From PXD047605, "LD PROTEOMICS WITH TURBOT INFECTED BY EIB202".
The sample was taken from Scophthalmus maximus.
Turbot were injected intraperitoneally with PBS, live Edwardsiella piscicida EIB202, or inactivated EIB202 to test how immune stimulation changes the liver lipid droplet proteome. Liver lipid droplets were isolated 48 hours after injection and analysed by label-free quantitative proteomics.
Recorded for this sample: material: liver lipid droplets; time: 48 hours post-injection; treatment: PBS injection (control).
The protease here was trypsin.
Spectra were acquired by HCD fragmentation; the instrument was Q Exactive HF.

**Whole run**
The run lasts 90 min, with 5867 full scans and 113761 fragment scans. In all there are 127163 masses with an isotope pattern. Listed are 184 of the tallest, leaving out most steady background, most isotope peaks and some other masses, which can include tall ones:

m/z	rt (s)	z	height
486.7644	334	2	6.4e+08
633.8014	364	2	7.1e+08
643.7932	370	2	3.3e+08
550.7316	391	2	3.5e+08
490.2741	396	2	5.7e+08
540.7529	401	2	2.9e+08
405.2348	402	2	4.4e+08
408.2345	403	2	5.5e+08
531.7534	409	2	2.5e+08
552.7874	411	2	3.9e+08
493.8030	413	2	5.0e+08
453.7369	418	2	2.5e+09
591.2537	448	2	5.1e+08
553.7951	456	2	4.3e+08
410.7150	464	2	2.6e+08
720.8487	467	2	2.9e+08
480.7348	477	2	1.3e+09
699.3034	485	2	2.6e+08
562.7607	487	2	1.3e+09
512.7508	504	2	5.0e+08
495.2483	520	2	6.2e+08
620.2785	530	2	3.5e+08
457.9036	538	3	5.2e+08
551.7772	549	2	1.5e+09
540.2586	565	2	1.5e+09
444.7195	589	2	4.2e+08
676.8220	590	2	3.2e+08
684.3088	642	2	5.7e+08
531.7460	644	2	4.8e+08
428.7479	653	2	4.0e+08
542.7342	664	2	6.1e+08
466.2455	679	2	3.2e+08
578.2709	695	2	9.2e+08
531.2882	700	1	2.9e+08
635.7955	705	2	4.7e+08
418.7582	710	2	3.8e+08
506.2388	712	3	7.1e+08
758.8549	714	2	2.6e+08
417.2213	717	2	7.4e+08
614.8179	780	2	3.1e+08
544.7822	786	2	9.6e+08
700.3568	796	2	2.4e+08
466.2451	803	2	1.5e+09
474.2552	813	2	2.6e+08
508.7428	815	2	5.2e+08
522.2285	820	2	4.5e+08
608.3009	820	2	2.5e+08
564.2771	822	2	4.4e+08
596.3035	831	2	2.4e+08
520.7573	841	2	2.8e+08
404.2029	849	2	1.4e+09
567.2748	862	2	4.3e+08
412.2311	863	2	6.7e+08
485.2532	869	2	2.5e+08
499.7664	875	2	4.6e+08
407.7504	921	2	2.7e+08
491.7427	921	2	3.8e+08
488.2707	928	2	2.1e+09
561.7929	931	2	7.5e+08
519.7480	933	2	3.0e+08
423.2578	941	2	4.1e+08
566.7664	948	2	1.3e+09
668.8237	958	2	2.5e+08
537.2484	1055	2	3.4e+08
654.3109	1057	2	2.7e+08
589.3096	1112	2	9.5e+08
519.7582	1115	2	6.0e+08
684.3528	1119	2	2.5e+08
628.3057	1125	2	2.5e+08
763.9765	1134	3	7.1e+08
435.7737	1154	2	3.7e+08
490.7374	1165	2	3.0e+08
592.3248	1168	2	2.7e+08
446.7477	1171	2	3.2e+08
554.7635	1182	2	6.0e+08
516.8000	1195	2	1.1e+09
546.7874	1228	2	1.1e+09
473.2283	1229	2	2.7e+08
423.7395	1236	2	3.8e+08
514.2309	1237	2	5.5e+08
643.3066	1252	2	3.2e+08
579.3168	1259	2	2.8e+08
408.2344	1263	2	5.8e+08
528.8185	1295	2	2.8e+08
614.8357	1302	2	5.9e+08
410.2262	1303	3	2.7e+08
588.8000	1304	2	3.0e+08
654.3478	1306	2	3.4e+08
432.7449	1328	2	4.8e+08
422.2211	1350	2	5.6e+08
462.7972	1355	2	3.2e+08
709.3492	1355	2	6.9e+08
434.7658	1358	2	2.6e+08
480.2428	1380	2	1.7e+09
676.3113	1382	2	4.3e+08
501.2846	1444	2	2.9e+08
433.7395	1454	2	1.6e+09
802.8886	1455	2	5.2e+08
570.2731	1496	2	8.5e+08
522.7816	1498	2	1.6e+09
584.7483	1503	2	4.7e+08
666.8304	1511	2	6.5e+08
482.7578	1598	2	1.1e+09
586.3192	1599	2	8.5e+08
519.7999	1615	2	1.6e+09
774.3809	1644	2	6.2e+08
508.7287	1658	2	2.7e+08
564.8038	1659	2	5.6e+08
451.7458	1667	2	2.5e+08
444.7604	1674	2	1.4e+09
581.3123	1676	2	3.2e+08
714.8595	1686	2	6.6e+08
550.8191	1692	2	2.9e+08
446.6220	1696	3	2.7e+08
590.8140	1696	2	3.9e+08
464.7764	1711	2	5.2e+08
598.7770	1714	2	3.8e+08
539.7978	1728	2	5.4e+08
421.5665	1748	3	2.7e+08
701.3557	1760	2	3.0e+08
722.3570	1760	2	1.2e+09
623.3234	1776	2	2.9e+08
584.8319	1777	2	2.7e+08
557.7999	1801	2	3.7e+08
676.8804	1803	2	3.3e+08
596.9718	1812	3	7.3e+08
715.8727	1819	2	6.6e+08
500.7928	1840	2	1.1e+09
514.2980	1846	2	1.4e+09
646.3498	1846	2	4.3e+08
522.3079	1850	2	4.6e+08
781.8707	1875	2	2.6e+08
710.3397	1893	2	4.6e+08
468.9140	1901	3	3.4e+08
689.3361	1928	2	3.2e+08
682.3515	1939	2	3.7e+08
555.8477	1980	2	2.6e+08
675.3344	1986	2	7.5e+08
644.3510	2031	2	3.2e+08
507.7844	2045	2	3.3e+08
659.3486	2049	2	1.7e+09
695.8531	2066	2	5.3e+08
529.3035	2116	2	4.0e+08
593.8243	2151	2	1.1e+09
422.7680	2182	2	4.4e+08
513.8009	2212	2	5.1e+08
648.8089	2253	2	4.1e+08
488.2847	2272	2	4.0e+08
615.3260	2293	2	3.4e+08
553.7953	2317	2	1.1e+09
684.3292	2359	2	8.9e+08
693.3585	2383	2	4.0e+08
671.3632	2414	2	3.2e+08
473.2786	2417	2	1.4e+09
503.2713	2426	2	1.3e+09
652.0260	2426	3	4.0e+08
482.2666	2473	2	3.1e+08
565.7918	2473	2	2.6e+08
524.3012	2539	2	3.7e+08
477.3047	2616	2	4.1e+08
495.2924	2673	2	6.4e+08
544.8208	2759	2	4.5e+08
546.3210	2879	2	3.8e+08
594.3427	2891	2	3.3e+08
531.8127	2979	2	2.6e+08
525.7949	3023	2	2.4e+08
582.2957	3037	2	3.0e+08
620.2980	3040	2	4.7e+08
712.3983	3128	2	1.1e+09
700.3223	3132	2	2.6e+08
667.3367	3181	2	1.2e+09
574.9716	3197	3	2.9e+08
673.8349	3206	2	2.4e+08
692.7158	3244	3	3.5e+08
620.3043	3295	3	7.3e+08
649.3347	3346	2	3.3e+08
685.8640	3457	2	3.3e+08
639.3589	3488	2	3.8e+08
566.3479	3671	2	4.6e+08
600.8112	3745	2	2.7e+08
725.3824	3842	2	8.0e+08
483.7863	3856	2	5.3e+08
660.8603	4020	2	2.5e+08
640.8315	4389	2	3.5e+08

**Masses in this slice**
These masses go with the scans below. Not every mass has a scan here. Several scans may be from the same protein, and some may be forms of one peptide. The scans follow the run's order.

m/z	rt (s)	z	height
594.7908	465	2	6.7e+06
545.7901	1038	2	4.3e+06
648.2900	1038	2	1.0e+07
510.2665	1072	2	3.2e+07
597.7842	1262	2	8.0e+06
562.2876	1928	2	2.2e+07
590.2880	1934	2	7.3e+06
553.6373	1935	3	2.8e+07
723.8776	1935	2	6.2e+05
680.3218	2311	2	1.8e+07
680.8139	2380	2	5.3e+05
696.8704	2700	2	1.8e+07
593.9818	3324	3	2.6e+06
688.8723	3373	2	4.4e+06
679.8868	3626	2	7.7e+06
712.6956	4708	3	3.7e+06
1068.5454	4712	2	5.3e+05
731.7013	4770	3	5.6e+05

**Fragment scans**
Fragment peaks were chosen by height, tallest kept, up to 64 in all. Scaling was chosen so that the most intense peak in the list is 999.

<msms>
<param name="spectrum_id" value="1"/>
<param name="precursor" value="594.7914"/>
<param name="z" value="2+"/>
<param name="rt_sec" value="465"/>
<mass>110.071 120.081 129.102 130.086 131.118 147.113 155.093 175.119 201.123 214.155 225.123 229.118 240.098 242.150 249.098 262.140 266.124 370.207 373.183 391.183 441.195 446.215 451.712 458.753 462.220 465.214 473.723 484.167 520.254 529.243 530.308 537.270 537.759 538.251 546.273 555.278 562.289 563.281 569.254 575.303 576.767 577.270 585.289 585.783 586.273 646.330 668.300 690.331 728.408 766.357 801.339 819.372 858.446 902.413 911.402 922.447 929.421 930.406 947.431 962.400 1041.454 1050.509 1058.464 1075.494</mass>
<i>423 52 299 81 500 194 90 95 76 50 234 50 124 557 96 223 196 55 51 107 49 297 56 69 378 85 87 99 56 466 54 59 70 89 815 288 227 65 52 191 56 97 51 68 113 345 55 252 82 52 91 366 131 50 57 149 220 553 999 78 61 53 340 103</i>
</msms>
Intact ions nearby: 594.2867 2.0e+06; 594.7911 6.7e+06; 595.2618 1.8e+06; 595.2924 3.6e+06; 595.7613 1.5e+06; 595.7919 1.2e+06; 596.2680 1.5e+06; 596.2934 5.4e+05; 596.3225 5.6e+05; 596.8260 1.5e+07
Ions assigned:
147.11	y(1) +K
262.14	y(2) +D
391.18	y(3) +E
462.22	y(4) +A
575.30	y(5) +I
690.33	y(6) +D
819.37	y(7) +E
947.43	y(8) +Q
1075.49	y(9) +Q
538.25	y(9)^2
242.15	b(2) +IQ
370.21	b(3) +Q
129.10	y(1)-H2O
130.09	y(1)-NH3
929.42	y(8)-H2O
930.41	y(8)-NH3
465.21	y(8)-H2O^2
1058.46	y(9)-NH3
529.24	y(9)-H2O^2
225.12	b(2)-NH3
214.16	a(2)
585.78	p-H2O^2
586.27	p-NH3^2
201.12	int. DI-CO
229.12	int. DI
Best match: IQQEDIAEDK (prob. 0.99)
Protein: Putative plakophilin-3-like (SMAX5B_003236, A0A2U9BDK6)

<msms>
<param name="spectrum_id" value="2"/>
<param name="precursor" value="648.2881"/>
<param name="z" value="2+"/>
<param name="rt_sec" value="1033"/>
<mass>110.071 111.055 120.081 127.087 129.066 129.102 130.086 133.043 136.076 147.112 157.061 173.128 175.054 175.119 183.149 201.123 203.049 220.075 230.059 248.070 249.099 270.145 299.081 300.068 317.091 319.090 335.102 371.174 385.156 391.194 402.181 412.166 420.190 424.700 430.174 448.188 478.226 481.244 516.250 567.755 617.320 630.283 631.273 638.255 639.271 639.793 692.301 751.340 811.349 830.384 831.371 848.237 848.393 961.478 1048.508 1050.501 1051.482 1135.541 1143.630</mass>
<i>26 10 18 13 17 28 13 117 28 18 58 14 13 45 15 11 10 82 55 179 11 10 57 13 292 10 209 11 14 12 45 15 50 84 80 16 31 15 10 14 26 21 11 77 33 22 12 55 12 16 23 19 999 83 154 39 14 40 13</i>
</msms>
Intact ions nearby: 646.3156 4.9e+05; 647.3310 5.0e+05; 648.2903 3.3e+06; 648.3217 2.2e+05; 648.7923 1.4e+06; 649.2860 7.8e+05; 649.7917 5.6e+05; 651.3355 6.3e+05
Ions assigned:
175.12	y(1) +R
391.19	y(3) +SE
478.23	y(4) +S
638.26	y(5) +C(cam)
751.34	y(6) +L
848.39	y(7) +P
424.70	y(7)^2
961.48	y(8) +L
481.24	y(8)^2
1048.51	y(9) +S
1135.54	y(10) +S
248.07	b(2) +C(cam)S
335.10	b(3) +S
448.19	b(4) +L
830.38	y(7)-H2O
831.37	y(7)-NH3
516.25	y(9)-NH3^2
230.06	b(2)-H2O
317.09	b(3)-H2O
430.17	b(4)-H2O
133.04	a(1)
220.08	a(2)
420.19	a(4)
173.13	int. SL-CO
201.12	int. SL
371.17	int. PLC(cam)
Best match: C(cam)SSLPLC(cam)SSER (prob. 0.99)
Protein: Putative plakophilin-3-like (SMAX5B_003236, A0A2U9BDK6)

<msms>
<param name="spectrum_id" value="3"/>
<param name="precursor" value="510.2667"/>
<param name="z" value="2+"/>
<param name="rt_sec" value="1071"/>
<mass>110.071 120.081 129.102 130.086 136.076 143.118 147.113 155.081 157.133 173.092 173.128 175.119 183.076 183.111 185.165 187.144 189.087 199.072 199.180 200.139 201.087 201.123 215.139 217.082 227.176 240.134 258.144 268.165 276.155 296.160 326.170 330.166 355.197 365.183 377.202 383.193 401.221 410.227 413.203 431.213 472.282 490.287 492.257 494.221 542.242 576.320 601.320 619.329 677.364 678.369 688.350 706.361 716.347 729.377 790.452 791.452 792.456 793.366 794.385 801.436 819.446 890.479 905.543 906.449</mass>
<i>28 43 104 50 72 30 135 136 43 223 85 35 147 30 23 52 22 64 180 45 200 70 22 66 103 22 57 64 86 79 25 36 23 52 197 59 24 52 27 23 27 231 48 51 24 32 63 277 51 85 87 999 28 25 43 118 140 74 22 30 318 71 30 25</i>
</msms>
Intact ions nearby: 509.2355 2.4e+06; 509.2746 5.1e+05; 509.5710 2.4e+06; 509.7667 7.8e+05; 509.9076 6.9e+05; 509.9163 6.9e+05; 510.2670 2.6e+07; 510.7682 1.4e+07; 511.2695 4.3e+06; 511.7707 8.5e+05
Ions assigned:
147.11	y(1) +K
276.16	y(2) +E
377.20	y(3) +T
490.29	y(4) +L
619.33	y(5) +E
706.36	y(6) +S
819.45	y(7) +L
410.23	y(7)^2
890.48	y(8) +A
201.09	b(2) +EA
129.10	y(1)-H2O
130.09	y(1)-NH3
258.14	y(2)-H2O
601.32	y(5)-H2O
688.35	y(6)-H2O
801.44	y(7)-H2O
401.22	y(7)-H2O^2
183.08	b(2)-H2O
296.16	b(3)-H2O
383.19	b(4)-H2O
173.09	a(2)
173.13	int. LS-CO
183.11	int. LS-H2O
187.14	int. LT-CO
189.09	int. SE-CO
199.07	int. SE-H2O
201.12	int. LS
215.14	int. LT
217.08	int. SE
330.17	int. LSE
431.21	int. SELT
Best match: EALSELTEK (prob. 0.99)
Protein: Putative plakophilin-3-like (SMAX5B_003236, A0A2U9BDK6)

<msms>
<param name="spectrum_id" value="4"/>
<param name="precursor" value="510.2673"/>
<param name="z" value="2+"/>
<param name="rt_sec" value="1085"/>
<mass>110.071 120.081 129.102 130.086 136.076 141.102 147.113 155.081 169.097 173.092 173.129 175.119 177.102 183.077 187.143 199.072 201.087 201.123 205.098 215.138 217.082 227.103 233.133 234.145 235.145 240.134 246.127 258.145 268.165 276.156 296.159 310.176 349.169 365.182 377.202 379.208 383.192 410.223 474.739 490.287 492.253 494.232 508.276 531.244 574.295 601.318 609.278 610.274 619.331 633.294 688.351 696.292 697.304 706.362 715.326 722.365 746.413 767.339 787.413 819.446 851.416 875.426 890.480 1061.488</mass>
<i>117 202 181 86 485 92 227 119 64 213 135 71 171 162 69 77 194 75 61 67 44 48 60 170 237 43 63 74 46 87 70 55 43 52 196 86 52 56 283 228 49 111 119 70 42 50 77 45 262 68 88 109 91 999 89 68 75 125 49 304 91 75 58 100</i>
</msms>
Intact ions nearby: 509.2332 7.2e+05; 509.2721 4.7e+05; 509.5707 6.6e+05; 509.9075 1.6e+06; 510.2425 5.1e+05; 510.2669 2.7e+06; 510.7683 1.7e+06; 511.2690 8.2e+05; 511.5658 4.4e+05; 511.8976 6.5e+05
The same precursor as scan 3 and at about the same time. The peaks in common include that scan's y(2), y(3), y(4), y(5), y(6), y(7), y(7)^2 and y(8).
Ions assigned:
147.11	y(1) +K
276.16	y(2) +E
377.20	y(3) +T
490.29	y(4) +L
619.33	y(5) +E
706.36	y(6) +S
819.45	y(7) +L
410.22	y(7)^2
890.48	y(8) +A
201.09	b(2) +EA
129.10	y(1)-H2O
130.09	y(1)-NH3
258.15	y(2)-H2O
601.32	y(5)-H2O
688.35	y(6)-H2O
183.08	b(2)-H2O
296.16	b(3)-H2O
383.19	b(4)-H2O
173.09	a(2)
173.13	int. LS-CO
187.14	int. LT-CO
199.07	int. SE-H2O
201.12	int. LS
215.14	int. LT
217.08	int. SE
Best match: EALSELTEK (prob. 0.99)
Protein: Putative plakophilin-3-like (SMAX5B_003236, A0A2U9BDK6)

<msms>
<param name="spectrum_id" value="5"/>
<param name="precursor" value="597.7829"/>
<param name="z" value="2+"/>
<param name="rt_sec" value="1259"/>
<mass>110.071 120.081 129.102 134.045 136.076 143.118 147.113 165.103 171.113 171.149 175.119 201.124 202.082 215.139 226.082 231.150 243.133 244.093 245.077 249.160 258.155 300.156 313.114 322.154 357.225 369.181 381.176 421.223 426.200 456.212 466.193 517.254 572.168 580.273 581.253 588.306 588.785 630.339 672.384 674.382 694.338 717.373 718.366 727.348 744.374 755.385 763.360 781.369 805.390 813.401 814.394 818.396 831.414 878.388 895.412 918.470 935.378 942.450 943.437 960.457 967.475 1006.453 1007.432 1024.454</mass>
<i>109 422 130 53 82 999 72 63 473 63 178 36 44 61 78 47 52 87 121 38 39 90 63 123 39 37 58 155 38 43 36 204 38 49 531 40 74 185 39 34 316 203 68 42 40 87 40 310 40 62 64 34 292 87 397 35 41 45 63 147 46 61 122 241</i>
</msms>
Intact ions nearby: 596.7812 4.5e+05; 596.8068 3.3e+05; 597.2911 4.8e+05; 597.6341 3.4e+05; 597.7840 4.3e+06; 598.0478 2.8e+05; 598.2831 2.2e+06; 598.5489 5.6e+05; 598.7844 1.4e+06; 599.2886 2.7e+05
Ions assigned:
175.12	y(1) +R
322.15	y(2) +M(ox)
421.22	y(3) +V
581.25	y(4) +C(cam)
694.34	y(5) +L
781.37	y(6) +S
895.41	y(7) +N
1024.45	y(8) +E
171.11	b(2) +GL
300.16	b(3) +E
258.16	y(2)-CH4SO
357.23	y(3)-CH4SO
517.25	y(4)-CH4SO
630.34	y(5)-CH4SO
717.37	y(6)-CH4SO
763.36	y(6)-H2O
831.41	y(7)-CH4SO
878.39	y(7)-NH3
960.46	y(8)-CH4SO
1006.45	y(8)-H2O
1007.43	y(8)-NH3
143.12	a(2)
201.12	int. SL
202.08	int. NS
215.14	int. LE-CO
226.08	int. EN-H2O
243.13	int. LE
244.09	int. EN
Best match: GLENSLC(cam)VM(ox)R (prob. 0.99)
Protein: Putative plakophilin-3-like (SMAX5B_003236, A0A2U9BDK6)

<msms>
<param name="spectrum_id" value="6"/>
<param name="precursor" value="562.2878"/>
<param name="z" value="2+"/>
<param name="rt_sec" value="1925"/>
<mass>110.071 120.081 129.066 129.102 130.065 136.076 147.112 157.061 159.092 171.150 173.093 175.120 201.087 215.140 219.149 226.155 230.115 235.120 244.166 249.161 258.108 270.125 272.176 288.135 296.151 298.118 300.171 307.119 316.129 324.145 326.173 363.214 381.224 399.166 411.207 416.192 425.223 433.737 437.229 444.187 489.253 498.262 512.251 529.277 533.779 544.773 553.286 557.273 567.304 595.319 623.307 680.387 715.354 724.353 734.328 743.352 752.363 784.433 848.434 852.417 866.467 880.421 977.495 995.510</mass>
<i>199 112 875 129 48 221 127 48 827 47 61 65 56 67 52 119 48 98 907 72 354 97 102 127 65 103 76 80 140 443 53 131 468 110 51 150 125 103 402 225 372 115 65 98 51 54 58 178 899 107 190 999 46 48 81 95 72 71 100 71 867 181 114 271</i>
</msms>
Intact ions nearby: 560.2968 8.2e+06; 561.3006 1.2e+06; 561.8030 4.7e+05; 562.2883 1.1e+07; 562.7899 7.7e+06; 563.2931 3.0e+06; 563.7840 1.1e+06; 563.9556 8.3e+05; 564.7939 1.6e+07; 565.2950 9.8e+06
Ions assigned:
147.11	y(1) +K
244.17	y(2) +P
381.22	y(3) +H
567.30	y(4) +W
680.39	y(5) +L
866.47	y(6) +W
433.74	y(6)^2
995.51	y(7) +E
498.26	y(7)^2
533.78	y(8)^2 +A
129.07	b(2) +GA
258.11	b(3) +E
444.19	b(4) +W
557.27	b(5) +L
743.35	b(6) +W
129.10	y(1)-H2O
226.16	y(2)-H2O
363.21	y(3)-H2O
425.22	y(6)-NH3^2
977.50	y(7)-H2O
489.25	y(7)-H2O^2
230.12	a(3)
416.19	a(4)
529.28	a(5)
715.35	a(6)
553.29	p-H2O^2
173.09	int. AE-CO
201.09	int. AE
235.12	int. HP
272.18	int. WL-CO
288.14	int. EW-CO
296.15	int. WH-CO
298.12	int. EW-H2O
300.17	int. WL
316.13	int. EW
324.15	int. WH
437.23	int. LWH
623.31	int. WLWH
110.07	imm H
159.09	imm W
Best match: GAEWLWHPK (prob. 0.99)
Protein: Putative plakophilin-3-like (SMAX5B_003236, A0A2U9BDK6)

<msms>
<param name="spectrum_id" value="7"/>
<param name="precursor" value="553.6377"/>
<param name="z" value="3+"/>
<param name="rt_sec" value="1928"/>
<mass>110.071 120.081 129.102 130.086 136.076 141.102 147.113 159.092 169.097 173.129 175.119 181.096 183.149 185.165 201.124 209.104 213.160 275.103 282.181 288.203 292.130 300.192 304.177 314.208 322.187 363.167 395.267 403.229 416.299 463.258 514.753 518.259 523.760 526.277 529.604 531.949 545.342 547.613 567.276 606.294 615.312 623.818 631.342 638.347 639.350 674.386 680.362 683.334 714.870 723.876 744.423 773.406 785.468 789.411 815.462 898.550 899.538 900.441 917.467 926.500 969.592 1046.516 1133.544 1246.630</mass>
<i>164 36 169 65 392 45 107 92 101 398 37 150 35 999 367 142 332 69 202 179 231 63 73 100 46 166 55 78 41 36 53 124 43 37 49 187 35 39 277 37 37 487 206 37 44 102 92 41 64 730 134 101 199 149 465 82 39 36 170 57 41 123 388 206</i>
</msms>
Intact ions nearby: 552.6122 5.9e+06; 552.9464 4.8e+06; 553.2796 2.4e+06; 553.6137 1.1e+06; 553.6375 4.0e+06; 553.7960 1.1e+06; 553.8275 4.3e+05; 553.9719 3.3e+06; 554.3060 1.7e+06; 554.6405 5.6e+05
Ions assigned:
147.11	y(1) +K
416.30	y(3) +LR
545.34	y(4) +E
674.39	y(5) +E
789.41	y(6) +D
917.47	y(7) +Q
1046.52	y(8) +E
523.76	y(8)^2
1133.54	y(9) +S
567.28	y(9)^2
1246.63	y(10) +L
623.82	y(10)^2
680.36	y(11)^2 +I
723.88	y(12)^2 +S
773.41	y(13)^2 +V
213.16	b(2) +LV
300.19	b(3) +S
129.10	y(1)-H2O
130.09	y(1)-NH3
900.44	y(7)-NH3
514.75	y(8)-H2O^2
714.87	y(12)-H2O^2
282.18	b(3)-H2O
395.27	b(4)-H2O
185.17	a(2)
173.13	int. SI-CO
201.12	int. SI
314.21	int. SIL
Best match: LVSILSEQDEELRK (prob. 0.99)
Protein: Putative plakophilin-3-like (SMAX5B_003236, A0A2U9BDK6)
Probable co-eluting peptide: YQAILDDLR (2+, m/z 553.80): y(1) 175.12, y(2) 288.20, b(2) 292.13, b(3) 363.17, y(3) 403.23, y(4) 518.26, y(5) 631.34, y(6) 744.42, y(7) 815.46

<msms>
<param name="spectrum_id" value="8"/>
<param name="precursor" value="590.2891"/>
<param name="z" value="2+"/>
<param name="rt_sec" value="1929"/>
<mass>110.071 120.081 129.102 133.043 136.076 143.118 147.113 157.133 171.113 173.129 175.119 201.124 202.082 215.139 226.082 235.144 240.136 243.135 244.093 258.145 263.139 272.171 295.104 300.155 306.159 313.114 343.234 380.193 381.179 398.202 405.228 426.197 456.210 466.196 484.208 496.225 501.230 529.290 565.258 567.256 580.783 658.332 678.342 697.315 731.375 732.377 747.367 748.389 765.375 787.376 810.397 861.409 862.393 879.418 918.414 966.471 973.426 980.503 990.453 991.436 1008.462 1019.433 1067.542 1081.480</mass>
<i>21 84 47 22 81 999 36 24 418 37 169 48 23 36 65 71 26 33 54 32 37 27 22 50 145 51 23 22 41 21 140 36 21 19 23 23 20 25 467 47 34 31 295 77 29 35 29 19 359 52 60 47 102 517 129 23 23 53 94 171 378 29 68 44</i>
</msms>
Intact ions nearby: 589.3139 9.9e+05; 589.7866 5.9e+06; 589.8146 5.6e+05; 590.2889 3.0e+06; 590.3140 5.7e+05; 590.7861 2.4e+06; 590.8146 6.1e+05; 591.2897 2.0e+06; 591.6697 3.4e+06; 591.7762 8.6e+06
Ions assigned:
175.12	y(1) +R
306.16	y(2) +M
405.23	y(3) +V
565.26	y(4) +C(cam)
678.34	y(5) +L
765.38	y(6) +S
879.42	y(7) +N
1008.46	y(8) +E
171.11	b(2) +GL
300.16	b(3) +E
501.23	b(5) +NS
747.37	y(6)-H2O
861.41	y(7)-H2O
862.39	y(7)-NH3
990.45	y(8)-H2O
991.44	y(8)-NH3
496.23	y(8)-NH3^2
484.21	b(5)-NH3
143.12	a(2)
580.78	p-H2O^2
173.13	int. SL-CO
201.12	int. SL
202.08	int. NS
215.14	int. LE-CO
226.08	int. EN-H2O
243.14	int. LE
244.09	int. EN
133.04	imm C(cam)
Best match: GLENSLC(cam)VMR isolated at M+1 (prob. 0.99)
Protein: Putative plakophilin-3-like (SMAX5B_003236, A0A2U9BDK6)

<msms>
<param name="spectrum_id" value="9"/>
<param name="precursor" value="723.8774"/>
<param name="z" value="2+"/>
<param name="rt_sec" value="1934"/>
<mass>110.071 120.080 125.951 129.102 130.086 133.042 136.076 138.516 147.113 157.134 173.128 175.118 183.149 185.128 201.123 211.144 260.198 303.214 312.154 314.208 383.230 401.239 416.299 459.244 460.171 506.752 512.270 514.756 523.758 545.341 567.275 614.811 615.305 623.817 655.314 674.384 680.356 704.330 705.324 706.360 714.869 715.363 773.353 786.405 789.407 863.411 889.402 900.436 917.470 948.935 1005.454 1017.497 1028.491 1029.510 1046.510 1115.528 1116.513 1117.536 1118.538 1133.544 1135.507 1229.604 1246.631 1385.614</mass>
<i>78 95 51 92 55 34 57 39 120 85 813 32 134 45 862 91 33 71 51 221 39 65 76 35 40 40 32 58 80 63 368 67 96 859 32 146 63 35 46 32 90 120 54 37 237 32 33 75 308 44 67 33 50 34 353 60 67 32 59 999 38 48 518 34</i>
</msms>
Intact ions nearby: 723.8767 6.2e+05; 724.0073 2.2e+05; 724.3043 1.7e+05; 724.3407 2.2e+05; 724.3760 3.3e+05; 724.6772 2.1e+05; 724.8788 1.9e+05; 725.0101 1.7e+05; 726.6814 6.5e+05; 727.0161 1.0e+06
Against scan 7, the neutral mass is about 212.15 Da lighter. The two peak together, so the shorter may have broken off the longer in the ion source. Shared peaks include scan 7's y(7), y(8), y(8)^2, y(9), y(9)^2, y(10), y(10)^2 and y(11)^2.
Ions assigned:
147.11	y(1) +K
303.21	y(2) +R
416.30	y(3) +L
545.34	y(4) +E
674.38	y(5) +E
789.41	y(6) +D
917.47	y(7) +Q
1046.51	y(8) +E
523.76	y(8)^2
1133.54	y(9) +S
567.28	y(9)^2
1246.63	y(10) +L
623.82	y(10)^2
680.36	y(11)^2 +I
201.12	b(2) +SI
314.21	b(3) +L
401.24	b(4) +S
129.10	y(1)-H2O
130.09	y(1)-NH3
900.44	y(7)-NH3
514.76	y(8)-H2O^2
1115.53	y(9)-H2O
1116.51	y(9)-NH3
1229.60	y(10)-NH3
614.81	y(10)-H2O^2
615.31	y(10)-NH3^2
383.23	b(4)-H2O
512.27	b(5)-H2O
173.13	a(2)
714.87	p-H2O^2
715.36	p-NH3^2
460.17	int. SEQD
Best match: SILSEQDEELRK (prob. 0.99)
Protein: Putative plakophilin-3-like (SMAX5B_003236, A0A2U9BDK6)

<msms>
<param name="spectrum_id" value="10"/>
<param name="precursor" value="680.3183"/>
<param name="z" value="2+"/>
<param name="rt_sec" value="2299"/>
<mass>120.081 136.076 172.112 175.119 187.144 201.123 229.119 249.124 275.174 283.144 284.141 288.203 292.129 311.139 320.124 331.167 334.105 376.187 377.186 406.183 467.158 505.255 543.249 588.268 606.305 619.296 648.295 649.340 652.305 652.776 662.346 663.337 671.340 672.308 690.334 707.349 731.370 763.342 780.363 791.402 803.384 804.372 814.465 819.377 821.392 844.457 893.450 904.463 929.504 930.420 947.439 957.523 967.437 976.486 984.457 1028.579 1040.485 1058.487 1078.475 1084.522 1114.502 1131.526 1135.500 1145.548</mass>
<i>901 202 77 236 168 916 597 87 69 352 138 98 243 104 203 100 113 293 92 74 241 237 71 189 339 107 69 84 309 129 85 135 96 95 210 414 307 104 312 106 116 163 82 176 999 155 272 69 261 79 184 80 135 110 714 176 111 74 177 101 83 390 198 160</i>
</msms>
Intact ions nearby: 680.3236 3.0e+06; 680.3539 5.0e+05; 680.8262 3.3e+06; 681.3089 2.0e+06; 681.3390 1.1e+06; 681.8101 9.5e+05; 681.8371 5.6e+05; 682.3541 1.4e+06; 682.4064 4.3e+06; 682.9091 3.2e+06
Ions assigned:
175.12	y(1) +R
288.20	y(2) +L
505.26	y(4) +GC(cam)
606.31	y(5) +T
707.35	y(6) +T
821.39	y(7) +N
984.46	y(8) +Y
1131.53	y(9) +F
229.12	b(2) +DI
376.19	b(3) +F
803.38	y(7)-H2O
804.37	y(7)-NH3
967.44	y(8)-NH3
1114.50	y(9)-NH3
201.12	a(2)
283.14	int. FY-CO
311.14	int. FY
120.08	imm F
136.08	imm Y
Best match: DIFYNTTGC(cam)LR (prob. 0.90)
Protein: Putative plakophilin-3-like (SMAX5B_003236, A0A2U9BDK6)

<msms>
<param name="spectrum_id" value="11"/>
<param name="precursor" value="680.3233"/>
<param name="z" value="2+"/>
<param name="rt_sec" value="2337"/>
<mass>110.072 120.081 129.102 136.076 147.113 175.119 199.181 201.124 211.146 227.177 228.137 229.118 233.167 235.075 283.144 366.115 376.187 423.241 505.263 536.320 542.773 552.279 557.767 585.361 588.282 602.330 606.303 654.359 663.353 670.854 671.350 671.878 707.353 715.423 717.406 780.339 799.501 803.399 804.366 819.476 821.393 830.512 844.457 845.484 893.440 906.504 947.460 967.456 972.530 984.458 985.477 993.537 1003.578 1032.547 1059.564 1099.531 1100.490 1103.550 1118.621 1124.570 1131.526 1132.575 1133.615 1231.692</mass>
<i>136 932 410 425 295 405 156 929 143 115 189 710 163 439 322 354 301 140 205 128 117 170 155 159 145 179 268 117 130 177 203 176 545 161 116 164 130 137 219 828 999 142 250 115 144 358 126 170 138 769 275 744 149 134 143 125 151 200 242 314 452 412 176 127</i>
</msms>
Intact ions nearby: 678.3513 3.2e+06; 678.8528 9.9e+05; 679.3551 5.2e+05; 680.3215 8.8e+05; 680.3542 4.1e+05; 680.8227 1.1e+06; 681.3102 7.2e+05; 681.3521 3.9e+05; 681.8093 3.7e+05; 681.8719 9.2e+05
The same precursor as scan 10. The peaks in common include scan 10's b(2), b(3), y(1), y(5), y(6), y(7), y(8) and y(9).
Ions assigned:
175.12	y(1) +R
606.30	y(5)
707.35	y(6) +T
821.39	y(7) +N
984.46	y(8) +Y
1131.53	y(9) +F
229.12	b(2) +DI
376.19	b(3) +F
804.37	y(7)-NH3
201.12	a(2)
120.08	imm F
136.08	imm Y
Best match: DIFYNTTGC(cam)LR (prob. 0.99)
Protein: Putative plakophilin-3-like (SMAX5B_003236, A0A2U9BDK6)

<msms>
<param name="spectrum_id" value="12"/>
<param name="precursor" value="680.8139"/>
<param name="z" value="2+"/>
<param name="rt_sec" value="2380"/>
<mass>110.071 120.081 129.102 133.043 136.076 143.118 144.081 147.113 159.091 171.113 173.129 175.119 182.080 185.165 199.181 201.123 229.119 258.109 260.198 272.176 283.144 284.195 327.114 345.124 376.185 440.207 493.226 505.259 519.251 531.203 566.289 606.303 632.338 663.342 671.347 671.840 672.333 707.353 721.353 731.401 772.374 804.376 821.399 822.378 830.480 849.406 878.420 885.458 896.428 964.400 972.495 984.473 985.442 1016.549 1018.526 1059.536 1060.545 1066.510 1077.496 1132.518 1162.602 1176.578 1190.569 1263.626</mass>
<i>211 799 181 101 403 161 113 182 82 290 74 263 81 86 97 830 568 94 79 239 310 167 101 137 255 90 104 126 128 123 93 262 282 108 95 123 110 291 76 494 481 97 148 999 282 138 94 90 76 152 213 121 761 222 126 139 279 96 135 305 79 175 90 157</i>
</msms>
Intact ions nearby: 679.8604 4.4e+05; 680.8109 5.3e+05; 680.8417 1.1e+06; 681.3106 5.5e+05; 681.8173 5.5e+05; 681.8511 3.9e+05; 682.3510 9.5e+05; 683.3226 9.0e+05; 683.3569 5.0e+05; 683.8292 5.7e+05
Compared with scan 11, this peptide measures about 0.98 Da heavier. Recurring here: scan 11's b(2), b(3), y(1), y(5) and y(6). Shifted by that mass: scan 11's y(7) to 822.38, y(8) to 985.44, y(9) to 1132.52.
Ions assigned:
175.12	y(1) +R
505.26	y(4) +GC(cam)L
606.30	y(5) +T
707.35	y(6) +T
822.38	y(7) +N(deam)
985.44	y(8) +Y
493.23	y(8)^2
1132.52	y(9) +F
229.12	b(2) +DI
376.19	b(3) +F
804.38	y(7)-H2O
201.12	a(2)
120.08	imm F
133.04	imm C(cam)
136.08	imm Y
Best match: DIFYN(deam)TTGC(cam)LR (prob. 0.99)
Protein: Putative plakophilin-3-like (SMAX5B_003236, A0A2U9BDK6)

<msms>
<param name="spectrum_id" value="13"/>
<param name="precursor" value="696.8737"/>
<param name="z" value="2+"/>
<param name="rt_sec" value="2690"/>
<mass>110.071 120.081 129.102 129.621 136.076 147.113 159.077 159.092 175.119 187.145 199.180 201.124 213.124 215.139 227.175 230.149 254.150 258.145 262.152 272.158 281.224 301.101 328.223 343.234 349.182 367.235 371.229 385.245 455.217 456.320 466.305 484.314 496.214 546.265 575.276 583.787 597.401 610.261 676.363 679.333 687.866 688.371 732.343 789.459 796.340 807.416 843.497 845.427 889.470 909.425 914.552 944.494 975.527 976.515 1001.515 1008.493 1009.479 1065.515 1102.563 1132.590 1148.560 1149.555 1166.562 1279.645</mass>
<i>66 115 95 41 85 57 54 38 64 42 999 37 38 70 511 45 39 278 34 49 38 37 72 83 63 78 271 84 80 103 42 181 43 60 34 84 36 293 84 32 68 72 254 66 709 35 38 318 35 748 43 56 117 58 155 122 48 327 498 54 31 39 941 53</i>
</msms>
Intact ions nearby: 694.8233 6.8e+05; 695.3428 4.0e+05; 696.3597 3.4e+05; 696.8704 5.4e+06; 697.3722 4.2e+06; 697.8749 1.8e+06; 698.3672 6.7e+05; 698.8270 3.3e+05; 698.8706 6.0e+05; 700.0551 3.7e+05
Ions assigned:
175.12	y(1) +R
262.15	y(2) +S
349.18	y(3) +S
496.21	y(4) +M(ox)
610.26	y(5) +N
796.34	y(6) +W
909.43	y(7) +L
455.22	y(7)^2
1008.49	y(8) +V
1065.52	y(9) +G
1166.56	y(10) +T
583.79	y(10)^2
1279.65	y(11) +I
227.18	b(2) +II
328.22	b(3) +T
385.25	b(4) +G
484.31	b(5) +V
597.40	b(6) +L
546.27	y(5)-CH4SO
732.34	y(6)-CH4SO
845.43	y(7)-CH4SO
944.49	y(8)-CH4SO
1001.52	y(9)-CH4SO
1102.56	y(10)-CH4SO
1148.56	y(10)-H2O
575.28	y(10)-NH3^2
367.24	b(4)-H2O
466.31	b(5)-H2O
199.18	a(2)
456.32	a(5)
687.87	p-H2O^2
159.08	int. TG
187.15	int. IT-CO
215.14	int. IT
254.15	int. ITG-H2O
258.15	int. TGV
272.16	int. ITG
371.23	int. ITGV
159.09	imm W
688.37	p-H2O^2 13C
1149.56	y(10)-H2O 13C
Best match: IITGVLWNM(ox)SSR (prob. 0.90)
Protein: Putative plakophilin-3-like (SMAX5B_003236, A0A2U9BDK6)

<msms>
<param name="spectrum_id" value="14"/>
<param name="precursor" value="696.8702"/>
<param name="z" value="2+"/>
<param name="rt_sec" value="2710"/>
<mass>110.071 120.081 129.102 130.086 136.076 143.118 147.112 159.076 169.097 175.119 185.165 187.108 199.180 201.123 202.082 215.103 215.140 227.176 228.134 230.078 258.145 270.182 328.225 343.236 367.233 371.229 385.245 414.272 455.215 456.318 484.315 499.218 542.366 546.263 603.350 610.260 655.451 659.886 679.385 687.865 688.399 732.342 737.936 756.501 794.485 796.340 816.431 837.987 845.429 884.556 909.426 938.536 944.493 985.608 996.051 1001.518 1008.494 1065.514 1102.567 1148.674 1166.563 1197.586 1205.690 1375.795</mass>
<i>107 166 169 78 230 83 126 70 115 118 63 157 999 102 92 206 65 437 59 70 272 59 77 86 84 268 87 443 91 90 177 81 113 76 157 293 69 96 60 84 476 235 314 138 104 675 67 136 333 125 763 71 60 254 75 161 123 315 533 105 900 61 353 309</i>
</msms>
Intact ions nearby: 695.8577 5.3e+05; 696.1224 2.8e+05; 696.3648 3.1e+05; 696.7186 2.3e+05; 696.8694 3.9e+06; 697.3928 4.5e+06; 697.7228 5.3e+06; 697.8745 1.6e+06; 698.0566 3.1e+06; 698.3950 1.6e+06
Same precursor as scan 13 and at about the same time. The peaks in common include scan 13's y(1), y(5), y(6), y(7), y(7)^2, y(8), y(9) and y(10).
Ions assigned:
175.12	y(1) +R
610.26	y(5)
796.34	y(6) +W
909.43	y(7) +L
455.22	y(7)^2
1008.49	y(8) +V
1065.51	y(9) +G
1166.56	y(10) +T
227.18	b(2) +II
328.23	b(3) +T
385.25	b(4) +G
484.32	b(5) +V
546.26	y(5)-CH4SO
732.34	y(6)-CH4SO
845.43	y(7)-CH4SO
944.49	y(8)-CH4SO
1001.52	y(9)-CH4SO
1102.57	y(10)-CH4SO
367.23	b(4)-H2O
199.18	a(2)
456.32	a(5)
687.87	p-H2O^2
159.08	int. TG
215.14	int. IT
258.15	int. TGV
270.18	int. GVL
371.23	int. ITGV
Best match: IITGVLWNM(ox)SSR (prob. 0.99)
Protein: Putative plakophilin-3-like (SMAX5B_003236, A0A2U9BDK6)

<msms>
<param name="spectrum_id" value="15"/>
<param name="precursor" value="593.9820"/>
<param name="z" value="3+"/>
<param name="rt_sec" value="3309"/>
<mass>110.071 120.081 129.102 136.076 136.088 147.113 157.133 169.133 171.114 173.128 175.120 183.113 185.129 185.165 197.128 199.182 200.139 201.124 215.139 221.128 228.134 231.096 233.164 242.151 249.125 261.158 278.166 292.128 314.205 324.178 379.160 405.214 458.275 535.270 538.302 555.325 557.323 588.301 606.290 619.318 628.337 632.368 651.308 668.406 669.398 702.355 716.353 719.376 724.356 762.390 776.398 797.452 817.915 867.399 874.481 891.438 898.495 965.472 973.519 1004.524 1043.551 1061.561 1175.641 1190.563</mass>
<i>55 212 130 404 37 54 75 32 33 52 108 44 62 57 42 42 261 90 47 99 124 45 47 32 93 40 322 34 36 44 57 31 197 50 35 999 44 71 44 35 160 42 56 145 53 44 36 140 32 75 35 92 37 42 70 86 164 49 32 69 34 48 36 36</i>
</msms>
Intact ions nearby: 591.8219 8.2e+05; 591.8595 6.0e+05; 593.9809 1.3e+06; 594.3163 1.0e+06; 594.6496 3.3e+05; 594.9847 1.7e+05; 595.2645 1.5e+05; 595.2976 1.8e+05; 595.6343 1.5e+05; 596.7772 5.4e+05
Ions assigned:
175.12	y(1) +R
458.28	y(4) +PSV
555.33	y(5) +P
278.17	y(5)^2
668.41	y(6) +L
797.45	y(7) +E
898.50	y(8) +T
1061.56	y(9) +Y
228.13	b(2) +NL
606.29	b(5) +SYQ
719.38	b(6) +L
221.13	y(4)-NH3^2
538.30	y(5)-NH3
1043.55	y(9)-H2O
702.36	b(6)-NH3
965.47	b(8)-H2O
200.14	a(2)
588.30	p-NH3^3
173.13	int. LS-CO
183.11	int. LS-H2O
201.12	int. LS
231.10	int. TE
242.15	int. QL
292.13	int. YQ
379.16	int. SYQ
405.21	int. YQL
136.08	imm Y
Best match: NLSYQLYTELPPSVR (prob. 0.99)
Protein: Putative plakophilin-3-like (SMAX5B_003236, A0A2U9BDK6)

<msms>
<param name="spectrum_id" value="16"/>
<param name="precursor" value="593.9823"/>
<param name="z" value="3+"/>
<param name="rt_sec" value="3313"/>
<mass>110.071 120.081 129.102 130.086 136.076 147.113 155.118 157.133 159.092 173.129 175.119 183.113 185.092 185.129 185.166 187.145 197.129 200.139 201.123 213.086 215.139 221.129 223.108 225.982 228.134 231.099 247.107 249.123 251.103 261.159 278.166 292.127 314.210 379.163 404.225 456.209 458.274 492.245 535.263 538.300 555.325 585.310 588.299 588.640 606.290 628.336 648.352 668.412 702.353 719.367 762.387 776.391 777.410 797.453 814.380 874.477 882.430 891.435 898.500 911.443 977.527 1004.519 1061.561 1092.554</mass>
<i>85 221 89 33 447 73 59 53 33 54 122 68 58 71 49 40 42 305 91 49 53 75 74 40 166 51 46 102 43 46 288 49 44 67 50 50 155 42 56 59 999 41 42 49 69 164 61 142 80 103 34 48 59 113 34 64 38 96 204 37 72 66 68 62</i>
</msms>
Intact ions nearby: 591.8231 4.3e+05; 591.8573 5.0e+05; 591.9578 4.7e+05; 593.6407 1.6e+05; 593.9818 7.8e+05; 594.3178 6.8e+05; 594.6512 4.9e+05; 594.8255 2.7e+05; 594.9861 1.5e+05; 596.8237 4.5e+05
The same precursor as scan 15 and at about the same time. Recurring here: that scan's y(1), y(4), y(5), y(5)^2, y(6), y(7), y(8) and y(9).
Ions assigned:
175.12	y(1) +R
458.27	y(4) +PSV
555.33	y(5) +P
278.17	y(5)^2
668.41	y(6) +L
797.45	y(7) +E
898.50	y(8) +T
1061.56	y(9) +Y
228.13	b(2) +NL
606.29	b(5) +SYQ
719.37	b(6) +L
882.43	b(7) +Y
221.13	y(4)-NH3^2
538.30	y(5)-NH3
702.35	b(6)-NH3
200.14	a(2)
588.30	p-NH3^3
173.13	int. LS-CO
183.11	int. LS-H2O
185.09	int. PS
201.12	int. LS
213.09	int. TE-H2O
223.11	int. SY-CO
231.10	int. TE
251.10	int. SY
292.13	int. YQ
379.16	int. SYQ
492.25	int. LSYQ
136.08	imm Y
Best match: NLSYQLYTELPPSVR (prob. 0.99)
Protein: Putative plakophilin-3-like (SMAX5B_003236, A0A2U9BDK6)

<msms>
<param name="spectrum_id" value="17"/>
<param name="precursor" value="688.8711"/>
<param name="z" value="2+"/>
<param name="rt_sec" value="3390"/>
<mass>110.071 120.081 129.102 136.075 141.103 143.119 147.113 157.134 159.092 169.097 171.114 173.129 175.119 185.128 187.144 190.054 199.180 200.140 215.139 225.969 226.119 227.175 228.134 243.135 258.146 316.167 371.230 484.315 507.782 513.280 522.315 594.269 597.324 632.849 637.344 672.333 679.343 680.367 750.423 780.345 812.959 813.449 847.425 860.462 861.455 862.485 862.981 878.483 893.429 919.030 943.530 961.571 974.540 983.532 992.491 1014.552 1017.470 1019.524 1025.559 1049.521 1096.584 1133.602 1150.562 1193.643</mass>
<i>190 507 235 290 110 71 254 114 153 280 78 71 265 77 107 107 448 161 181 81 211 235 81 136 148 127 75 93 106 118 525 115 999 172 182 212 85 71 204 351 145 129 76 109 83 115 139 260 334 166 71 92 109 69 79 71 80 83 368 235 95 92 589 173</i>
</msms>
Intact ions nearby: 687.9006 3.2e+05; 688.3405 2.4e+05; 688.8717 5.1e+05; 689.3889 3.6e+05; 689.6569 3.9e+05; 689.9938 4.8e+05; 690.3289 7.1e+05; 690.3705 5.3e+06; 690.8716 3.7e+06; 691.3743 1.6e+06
Against scan 14, this peptide measures about 16.00 Da lighter. Shared peaks include that scan's b(2), b(5) and y(1). Moved by the same mass: that scan's y(5) to 594.27, y(6) to 780.35, y(7) to 893.43, y(8) to 992.49, y(9) to 1049.52.
Ions assigned:
175.12	y(1) +R
594.27	y(5)
780.35	y(6) +W
893.43	y(7) +L
992.49	y(8) +V
1049.52	y(9) +G
1150.56	y(10) +T
227.18	b(2) +II
484.32	b(5) +TGV
199.18	a(2)
258.15	int. TGV
371.23	int. ITGV
513.28	int. VLWN
159.09	imm W
Best match: IITGVLWNMSSR (prob. 0.99)
Protein: Putative plakophilin-3-like (SMAX5B_003236, A0A2U9BDK6)

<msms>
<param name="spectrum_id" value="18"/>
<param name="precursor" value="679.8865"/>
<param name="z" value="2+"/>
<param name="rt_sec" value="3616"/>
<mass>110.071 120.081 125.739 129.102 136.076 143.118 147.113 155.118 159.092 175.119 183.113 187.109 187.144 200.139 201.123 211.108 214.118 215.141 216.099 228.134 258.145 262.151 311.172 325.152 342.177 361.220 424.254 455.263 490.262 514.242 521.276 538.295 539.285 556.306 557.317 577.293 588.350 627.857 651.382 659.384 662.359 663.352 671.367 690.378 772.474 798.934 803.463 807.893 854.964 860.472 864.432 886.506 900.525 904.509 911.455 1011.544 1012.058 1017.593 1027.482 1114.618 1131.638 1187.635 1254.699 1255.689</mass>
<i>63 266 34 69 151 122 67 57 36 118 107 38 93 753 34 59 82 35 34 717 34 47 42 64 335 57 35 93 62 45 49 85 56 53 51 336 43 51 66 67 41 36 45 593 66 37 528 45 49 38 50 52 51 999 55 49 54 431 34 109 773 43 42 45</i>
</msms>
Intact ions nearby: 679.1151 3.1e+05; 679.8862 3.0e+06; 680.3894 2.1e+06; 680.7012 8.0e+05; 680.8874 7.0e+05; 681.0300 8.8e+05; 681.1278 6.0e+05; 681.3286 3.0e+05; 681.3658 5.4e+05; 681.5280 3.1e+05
Ions assigned:
175.12	y(1) +R
262.15	y(2) +S
361.22	y(3) +V
490.26	y(4) +E
577.29	y(5) +S
690.38	y(6) +L
803.46	y(7) +I
904.51	y(8) +T
1017.59	y(9) +L
1131.64	y(10) +N
228.13	b(2) +NL
342.18	b(3) +N
455.26	b(4) +L
556.31	b(5) +T
886.51	y(8)-H2O
1114.62	y(10)-NH3
557.32	y(10)-H2O^2
211.11	b(2)-NH3
325.15	b(3)-NH3
538.30	b(5)-H2O
539.29	b(5)-NH3
651.38	b(6)-H2O
200.14	a(2)
671.37	p-NH3^2
183.11	int. LS-H2O
187.11	int. VS
187.14	int. LT-CO
201.12	int. LS
215.14	int. LT
Best match: NLNLTILSEVSR (prob. 0.99)
Protein: Putative plakophilin-3-like (SMAX5B_003236, A0A2U9BDK6)

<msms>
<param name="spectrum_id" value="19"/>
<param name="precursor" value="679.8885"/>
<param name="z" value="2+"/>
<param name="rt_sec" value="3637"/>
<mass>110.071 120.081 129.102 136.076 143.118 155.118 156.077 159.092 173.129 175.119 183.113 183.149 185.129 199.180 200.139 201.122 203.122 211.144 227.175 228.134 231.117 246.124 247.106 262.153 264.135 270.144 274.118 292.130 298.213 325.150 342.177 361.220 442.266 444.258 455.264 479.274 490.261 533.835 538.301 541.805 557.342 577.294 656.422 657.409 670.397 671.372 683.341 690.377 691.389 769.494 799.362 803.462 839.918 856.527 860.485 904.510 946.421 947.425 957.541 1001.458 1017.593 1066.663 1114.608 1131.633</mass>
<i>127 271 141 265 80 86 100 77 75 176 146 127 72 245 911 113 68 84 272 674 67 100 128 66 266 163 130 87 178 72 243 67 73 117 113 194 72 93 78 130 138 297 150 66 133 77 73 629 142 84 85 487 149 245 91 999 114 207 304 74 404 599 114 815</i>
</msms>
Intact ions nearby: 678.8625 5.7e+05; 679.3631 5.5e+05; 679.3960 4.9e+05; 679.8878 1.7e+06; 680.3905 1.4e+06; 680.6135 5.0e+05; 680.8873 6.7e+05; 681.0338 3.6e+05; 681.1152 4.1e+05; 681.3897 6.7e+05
Same precursor as scan 18 and at about the same time. Recurring here: that scan's y(3), y(4), y(5), y(6), y(7), y(8), y(9) and y(10).
Ions assigned:
175.12	y(1) +R
262.15	y(2) +S
361.22	y(3) +V
490.26	y(4) +E
577.29	y(5) +S
690.38	y(6) +L
803.46	y(7) +I
904.51	y(8) +T
1017.59	y(9) +L
1131.63	y(10) +N
228.13	b(2) +NL
342.18	b(3) +N
455.26	b(4) +L
1114.61	y(10)-NH3
325.15	b(3)-NH3
538.30	b(5)-H2O
200.14	a(2)
671.37	p-NH3^2
173.13	int. LS-CO
183.11	int. LS-H2O
199.18	int. IL-CO
201.12	int. LS
227.18	int. IL
442.27	int. LNLT
Best match: NLNLTILSEVSR (prob. 0.99)
Protein: Putative plakophilin-3-like (SMAX5B_003236, A0A2U9BDK6)
Probable co-eluting peptide: QYPLSLVLAPTR (2+, m/z 679.40): b(2) 292.13, y(4) 444.26, y(5) 557.34, y(7) 769.49, y(8) 856.53, y(10) 1066.66

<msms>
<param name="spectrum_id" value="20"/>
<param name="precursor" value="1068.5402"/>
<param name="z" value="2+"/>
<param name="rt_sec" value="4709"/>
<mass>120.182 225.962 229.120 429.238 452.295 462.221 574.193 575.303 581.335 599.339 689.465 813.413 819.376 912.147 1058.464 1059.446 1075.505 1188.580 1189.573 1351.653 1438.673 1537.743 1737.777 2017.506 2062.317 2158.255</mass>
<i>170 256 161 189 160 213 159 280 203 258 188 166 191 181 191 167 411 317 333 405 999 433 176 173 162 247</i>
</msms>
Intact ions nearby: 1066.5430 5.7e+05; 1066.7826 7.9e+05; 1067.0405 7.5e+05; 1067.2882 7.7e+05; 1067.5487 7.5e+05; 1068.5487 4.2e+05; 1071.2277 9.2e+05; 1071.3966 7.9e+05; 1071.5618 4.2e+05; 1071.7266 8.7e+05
Compared with scan 1, the neutral mass is about 947.50 Da heavier. Recurring here: scan 1's y(4), y(5), y(7) and y(9).
Ions assigned:
462.22	y(4)
575.30	y(5) +I
819.38	y(7) +ED
1075.51	y(9) +QQ
1188.58	y(10) +I
1351.65	y(11) +Y
1438.67	y(12) +S
1537.74	y(13) +V
599.34	b(6)
1058.46	y(9)-NH3
581.34	b(6)-H2O
229.12	int. VE
429.24	int. LVES
1189.57	y(10) 13C
Best match: GLVESLVSYIQQEDIAEDK (prob. 0.90)
Protein: Putative plakophilin-3-like (SMAX5B_003236, A0A2U9BDK6)

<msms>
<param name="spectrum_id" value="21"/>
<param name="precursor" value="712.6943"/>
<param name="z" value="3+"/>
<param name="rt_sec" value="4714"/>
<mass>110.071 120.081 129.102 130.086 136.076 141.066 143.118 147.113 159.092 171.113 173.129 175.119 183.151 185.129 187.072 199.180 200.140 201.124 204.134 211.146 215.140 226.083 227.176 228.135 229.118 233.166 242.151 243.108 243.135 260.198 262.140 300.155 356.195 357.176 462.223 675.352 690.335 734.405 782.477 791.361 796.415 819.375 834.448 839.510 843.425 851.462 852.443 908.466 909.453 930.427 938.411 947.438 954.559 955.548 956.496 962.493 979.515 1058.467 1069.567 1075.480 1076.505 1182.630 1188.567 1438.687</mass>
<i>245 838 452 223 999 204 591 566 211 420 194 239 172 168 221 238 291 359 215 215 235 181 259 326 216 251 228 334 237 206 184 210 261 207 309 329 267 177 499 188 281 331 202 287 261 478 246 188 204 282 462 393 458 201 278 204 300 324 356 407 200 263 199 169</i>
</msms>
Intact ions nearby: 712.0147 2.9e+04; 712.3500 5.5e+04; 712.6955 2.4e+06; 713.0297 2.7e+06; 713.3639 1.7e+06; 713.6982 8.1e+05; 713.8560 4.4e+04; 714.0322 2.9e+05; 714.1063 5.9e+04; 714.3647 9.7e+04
Same neutral mass as scan 20, at another charge and at about the same time. Shared peaks include scan 20's y(4), y(7), y(10) and y(12).
Ions assigned:
147.11	y(1) +K
262.14	y(2) +D
462.22	y(4) +AE
690.34	y(6) +DI
819.38	y(7) +E
947.44	y(8) +Q
1075.48	y(9) +Q
1188.57	y(10) +I
1438.69	y(12) +SY
171.11	b(2) +GL
129.10	y(1)-H2O
130.09	y(1)-NH3
1058.47	y(9)-NH3
143.12	a(2)
300.16	int. DIA
136.08	imm Y
Best match: GLVESLVSYIQQEDIAEDK (prob. 0.99)
Protein: Putative plakophilin-3-like (SMAX5B_003236, A0A2U9BDK6)

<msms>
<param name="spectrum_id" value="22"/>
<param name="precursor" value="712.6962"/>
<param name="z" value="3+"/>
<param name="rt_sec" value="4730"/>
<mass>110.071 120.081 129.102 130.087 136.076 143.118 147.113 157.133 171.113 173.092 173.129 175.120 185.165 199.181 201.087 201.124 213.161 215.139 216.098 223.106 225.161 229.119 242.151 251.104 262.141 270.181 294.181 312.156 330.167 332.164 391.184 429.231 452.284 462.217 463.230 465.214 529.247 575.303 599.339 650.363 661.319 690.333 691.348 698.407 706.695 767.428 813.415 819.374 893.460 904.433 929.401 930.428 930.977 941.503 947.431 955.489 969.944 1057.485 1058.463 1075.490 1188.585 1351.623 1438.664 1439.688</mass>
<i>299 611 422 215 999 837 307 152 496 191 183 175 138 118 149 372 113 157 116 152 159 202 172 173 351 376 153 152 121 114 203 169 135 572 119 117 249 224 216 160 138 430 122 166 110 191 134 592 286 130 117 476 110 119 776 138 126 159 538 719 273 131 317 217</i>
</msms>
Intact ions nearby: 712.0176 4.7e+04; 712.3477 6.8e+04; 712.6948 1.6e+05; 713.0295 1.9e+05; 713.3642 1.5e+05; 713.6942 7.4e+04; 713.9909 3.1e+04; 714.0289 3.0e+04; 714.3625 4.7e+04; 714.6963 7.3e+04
The same neutral mass as scan 20, in a different charge state and at about the same time. Recurring here: scan 20's b(6), y(4), y(5), y(7), y(9), y(10), y(11) and y(12).
Ions assigned:
147.11	y(1) +K
262.14	y(2) +D
391.18	y(3) +E
462.22	y(4) +A
575.30	y(5) +I
690.33	y(6) +D
819.37	y(7) +E
947.43	y(8) +Q
1075.49	y(9) +Q
1188.59	y(10) +I
1351.62	y(11) +Y
1438.66	y(12) +S
171.11	b(2) +GL
270.18	b(3) +V
599.34	b(6) +ESL
698.41	b(7) +V
129.10	y(1)-H2O
130.09	y(1)-NH3
465.21	y(8)-H2O^2
1057.49	y(9)-H2O
1058.46	y(9)-NH3
529.25	y(9)-H2O^2
767.43	b(8)-H2O
143.12	a(2)
706.70	p-H2O^3
173.09	int. AE-CO
173.13	int. SL-CO
185.17	int. LV-CO
201.09	int. AE
201.12	int. SL
213.16	int. LV
223.11	int. SY-CO
229.12	int. VE
242.15	int. IQ
251.10	int. SY
312.16	int. ESL-H2O
330.17	int. ESL
136.08	imm Y
Best match: GLVESLVSYIQQEDIAEDK (prob. 0.99)
Protein: Putative plakophilin-3-like (SMAX5B_003236, A0A2U9BDK6)

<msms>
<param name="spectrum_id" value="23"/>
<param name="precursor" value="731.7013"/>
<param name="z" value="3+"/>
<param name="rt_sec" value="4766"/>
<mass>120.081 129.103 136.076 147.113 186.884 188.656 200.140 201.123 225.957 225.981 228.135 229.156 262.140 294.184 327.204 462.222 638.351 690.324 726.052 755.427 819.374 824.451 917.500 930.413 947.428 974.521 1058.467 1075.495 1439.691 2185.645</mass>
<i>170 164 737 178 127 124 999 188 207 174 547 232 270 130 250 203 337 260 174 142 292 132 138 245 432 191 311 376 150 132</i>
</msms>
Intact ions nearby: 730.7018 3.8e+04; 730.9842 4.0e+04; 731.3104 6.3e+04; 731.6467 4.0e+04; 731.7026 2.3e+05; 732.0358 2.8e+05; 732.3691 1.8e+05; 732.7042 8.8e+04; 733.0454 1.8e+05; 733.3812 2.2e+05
Compared with scan 22, this peptide measures about 57.02 Da heavier. Recurring here: that scan's y(1), y(2), y(4), y(6), y(7), y(8) and y(9). Shifted by that mass: that scan's b(2) to 228.14, b(3) to 327.20, b(7) to 755.43.
Ions assigned:
147.11	y(1) +K
262.14	y(2) +D
462.22	y(4) +AE
690.32	y(6) +DI
819.37	y(7) +E
947.43	y(8) +Q
1075.50	y(9) +Q
228.14	b(2) +(cam)-GL
327.20	b(3) +V
755.43	b(7)
129.10	y(1)-H2O
930.41	y(8)-NH3
1058.47	y(9)-NH3
638.35	b(6)-H2O
824.45	b(8)-H2O
200.14	a(2)
201.12	int. SL
136.08	imm Y
Best match: (cam)-GLVESLVSYIQQEDIAEDK (prob. 0.65); else other (prob. 0.35)
Protein: Putative plakophilin-3-like (SMAX5B_003236, A0A2U9BDK6), if the peptide is right

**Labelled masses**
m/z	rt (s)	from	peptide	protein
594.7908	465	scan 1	IQQEDIAEDK	Putative plakophilin-3-like (A0A2U9BDK6)
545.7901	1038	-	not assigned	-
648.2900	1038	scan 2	C(cam)SSLPLC(cam)SSER	Putative plakophilin-3-like (A0A2U9BDK6)
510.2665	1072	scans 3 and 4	EALSELTEK	Putative plakophilin-3-like (A0A2U9BDK6)
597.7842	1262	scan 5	GLENSLC(cam)VM(ox)R	Putative plakophilin-3-like (A0A2U9BDK6)
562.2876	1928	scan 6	GAEWLWHPK	Putative plakophilin-3-like (A0A2U9BDK6)
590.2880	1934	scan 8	GLENSLC(cam)VMR isolated at M+1	Putative plakophilin-3-like (A0A2U9BDK6)
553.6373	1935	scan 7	LVSILSEQDEELRK	Putative plakophilin-3-like (A0A2U9BDK6)
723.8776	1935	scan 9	SILSEQDEELRK	Putative plakophilin-3-like (A0A2U9BDK6)
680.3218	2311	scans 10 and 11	DIFYNTTGC(cam)LR	Putative plakophilin-3-like (A0A2U9BDK6)
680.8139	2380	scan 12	DIFYN(deam)TTGC(cam)LR	Putative plakophilin-3-like (A0A2U9BDK6)
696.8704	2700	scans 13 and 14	IITGVLWNM(ox)SSR	Putative plakophilin-3-like (A0A2U9BDK6)
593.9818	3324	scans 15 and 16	NLSYQLYTELPPSVR	Putative plakophilin-3-like (A0A2U9BDK6)
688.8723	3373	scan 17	IITGVLWNMSSR	Putative plakophilin-3-like (A0A2U9BDK6)
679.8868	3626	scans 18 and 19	NLNLTILSEVSR	Putative plakophilin-3-like (A0A2U9BDK6)
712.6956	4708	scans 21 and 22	GLVESLVSYIQQEDIAEDK	Putative plakophilin-3-like (A0A2U9BDK6)
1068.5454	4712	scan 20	GLVESLVSYIQQEDIAEDK	Putative plakophilin-3-like (A0A2U9BDK6)
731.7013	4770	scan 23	(cam)-GLVESLVSYIQQEDIAEDK (uncertain)	Putative plakophilin-3-like (A0A2U9BDK6), if the peptide is right

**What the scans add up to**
- Scans 1, 2, 3, 4, 5, 6, 7, 8, 9, 10, 11, 12, 13, 14, 15, 16, 17, 18, 19, 20, 21 and 22: 12 peptides of Putative plakophilin-3-like (SMAX5B_003236, A0A2U9BDK6). These scans cover residues 394-419, 429-437, 443-464, 482-525, 558-569 and 573-581 of its 775 residues. Scan 23 may belong here too.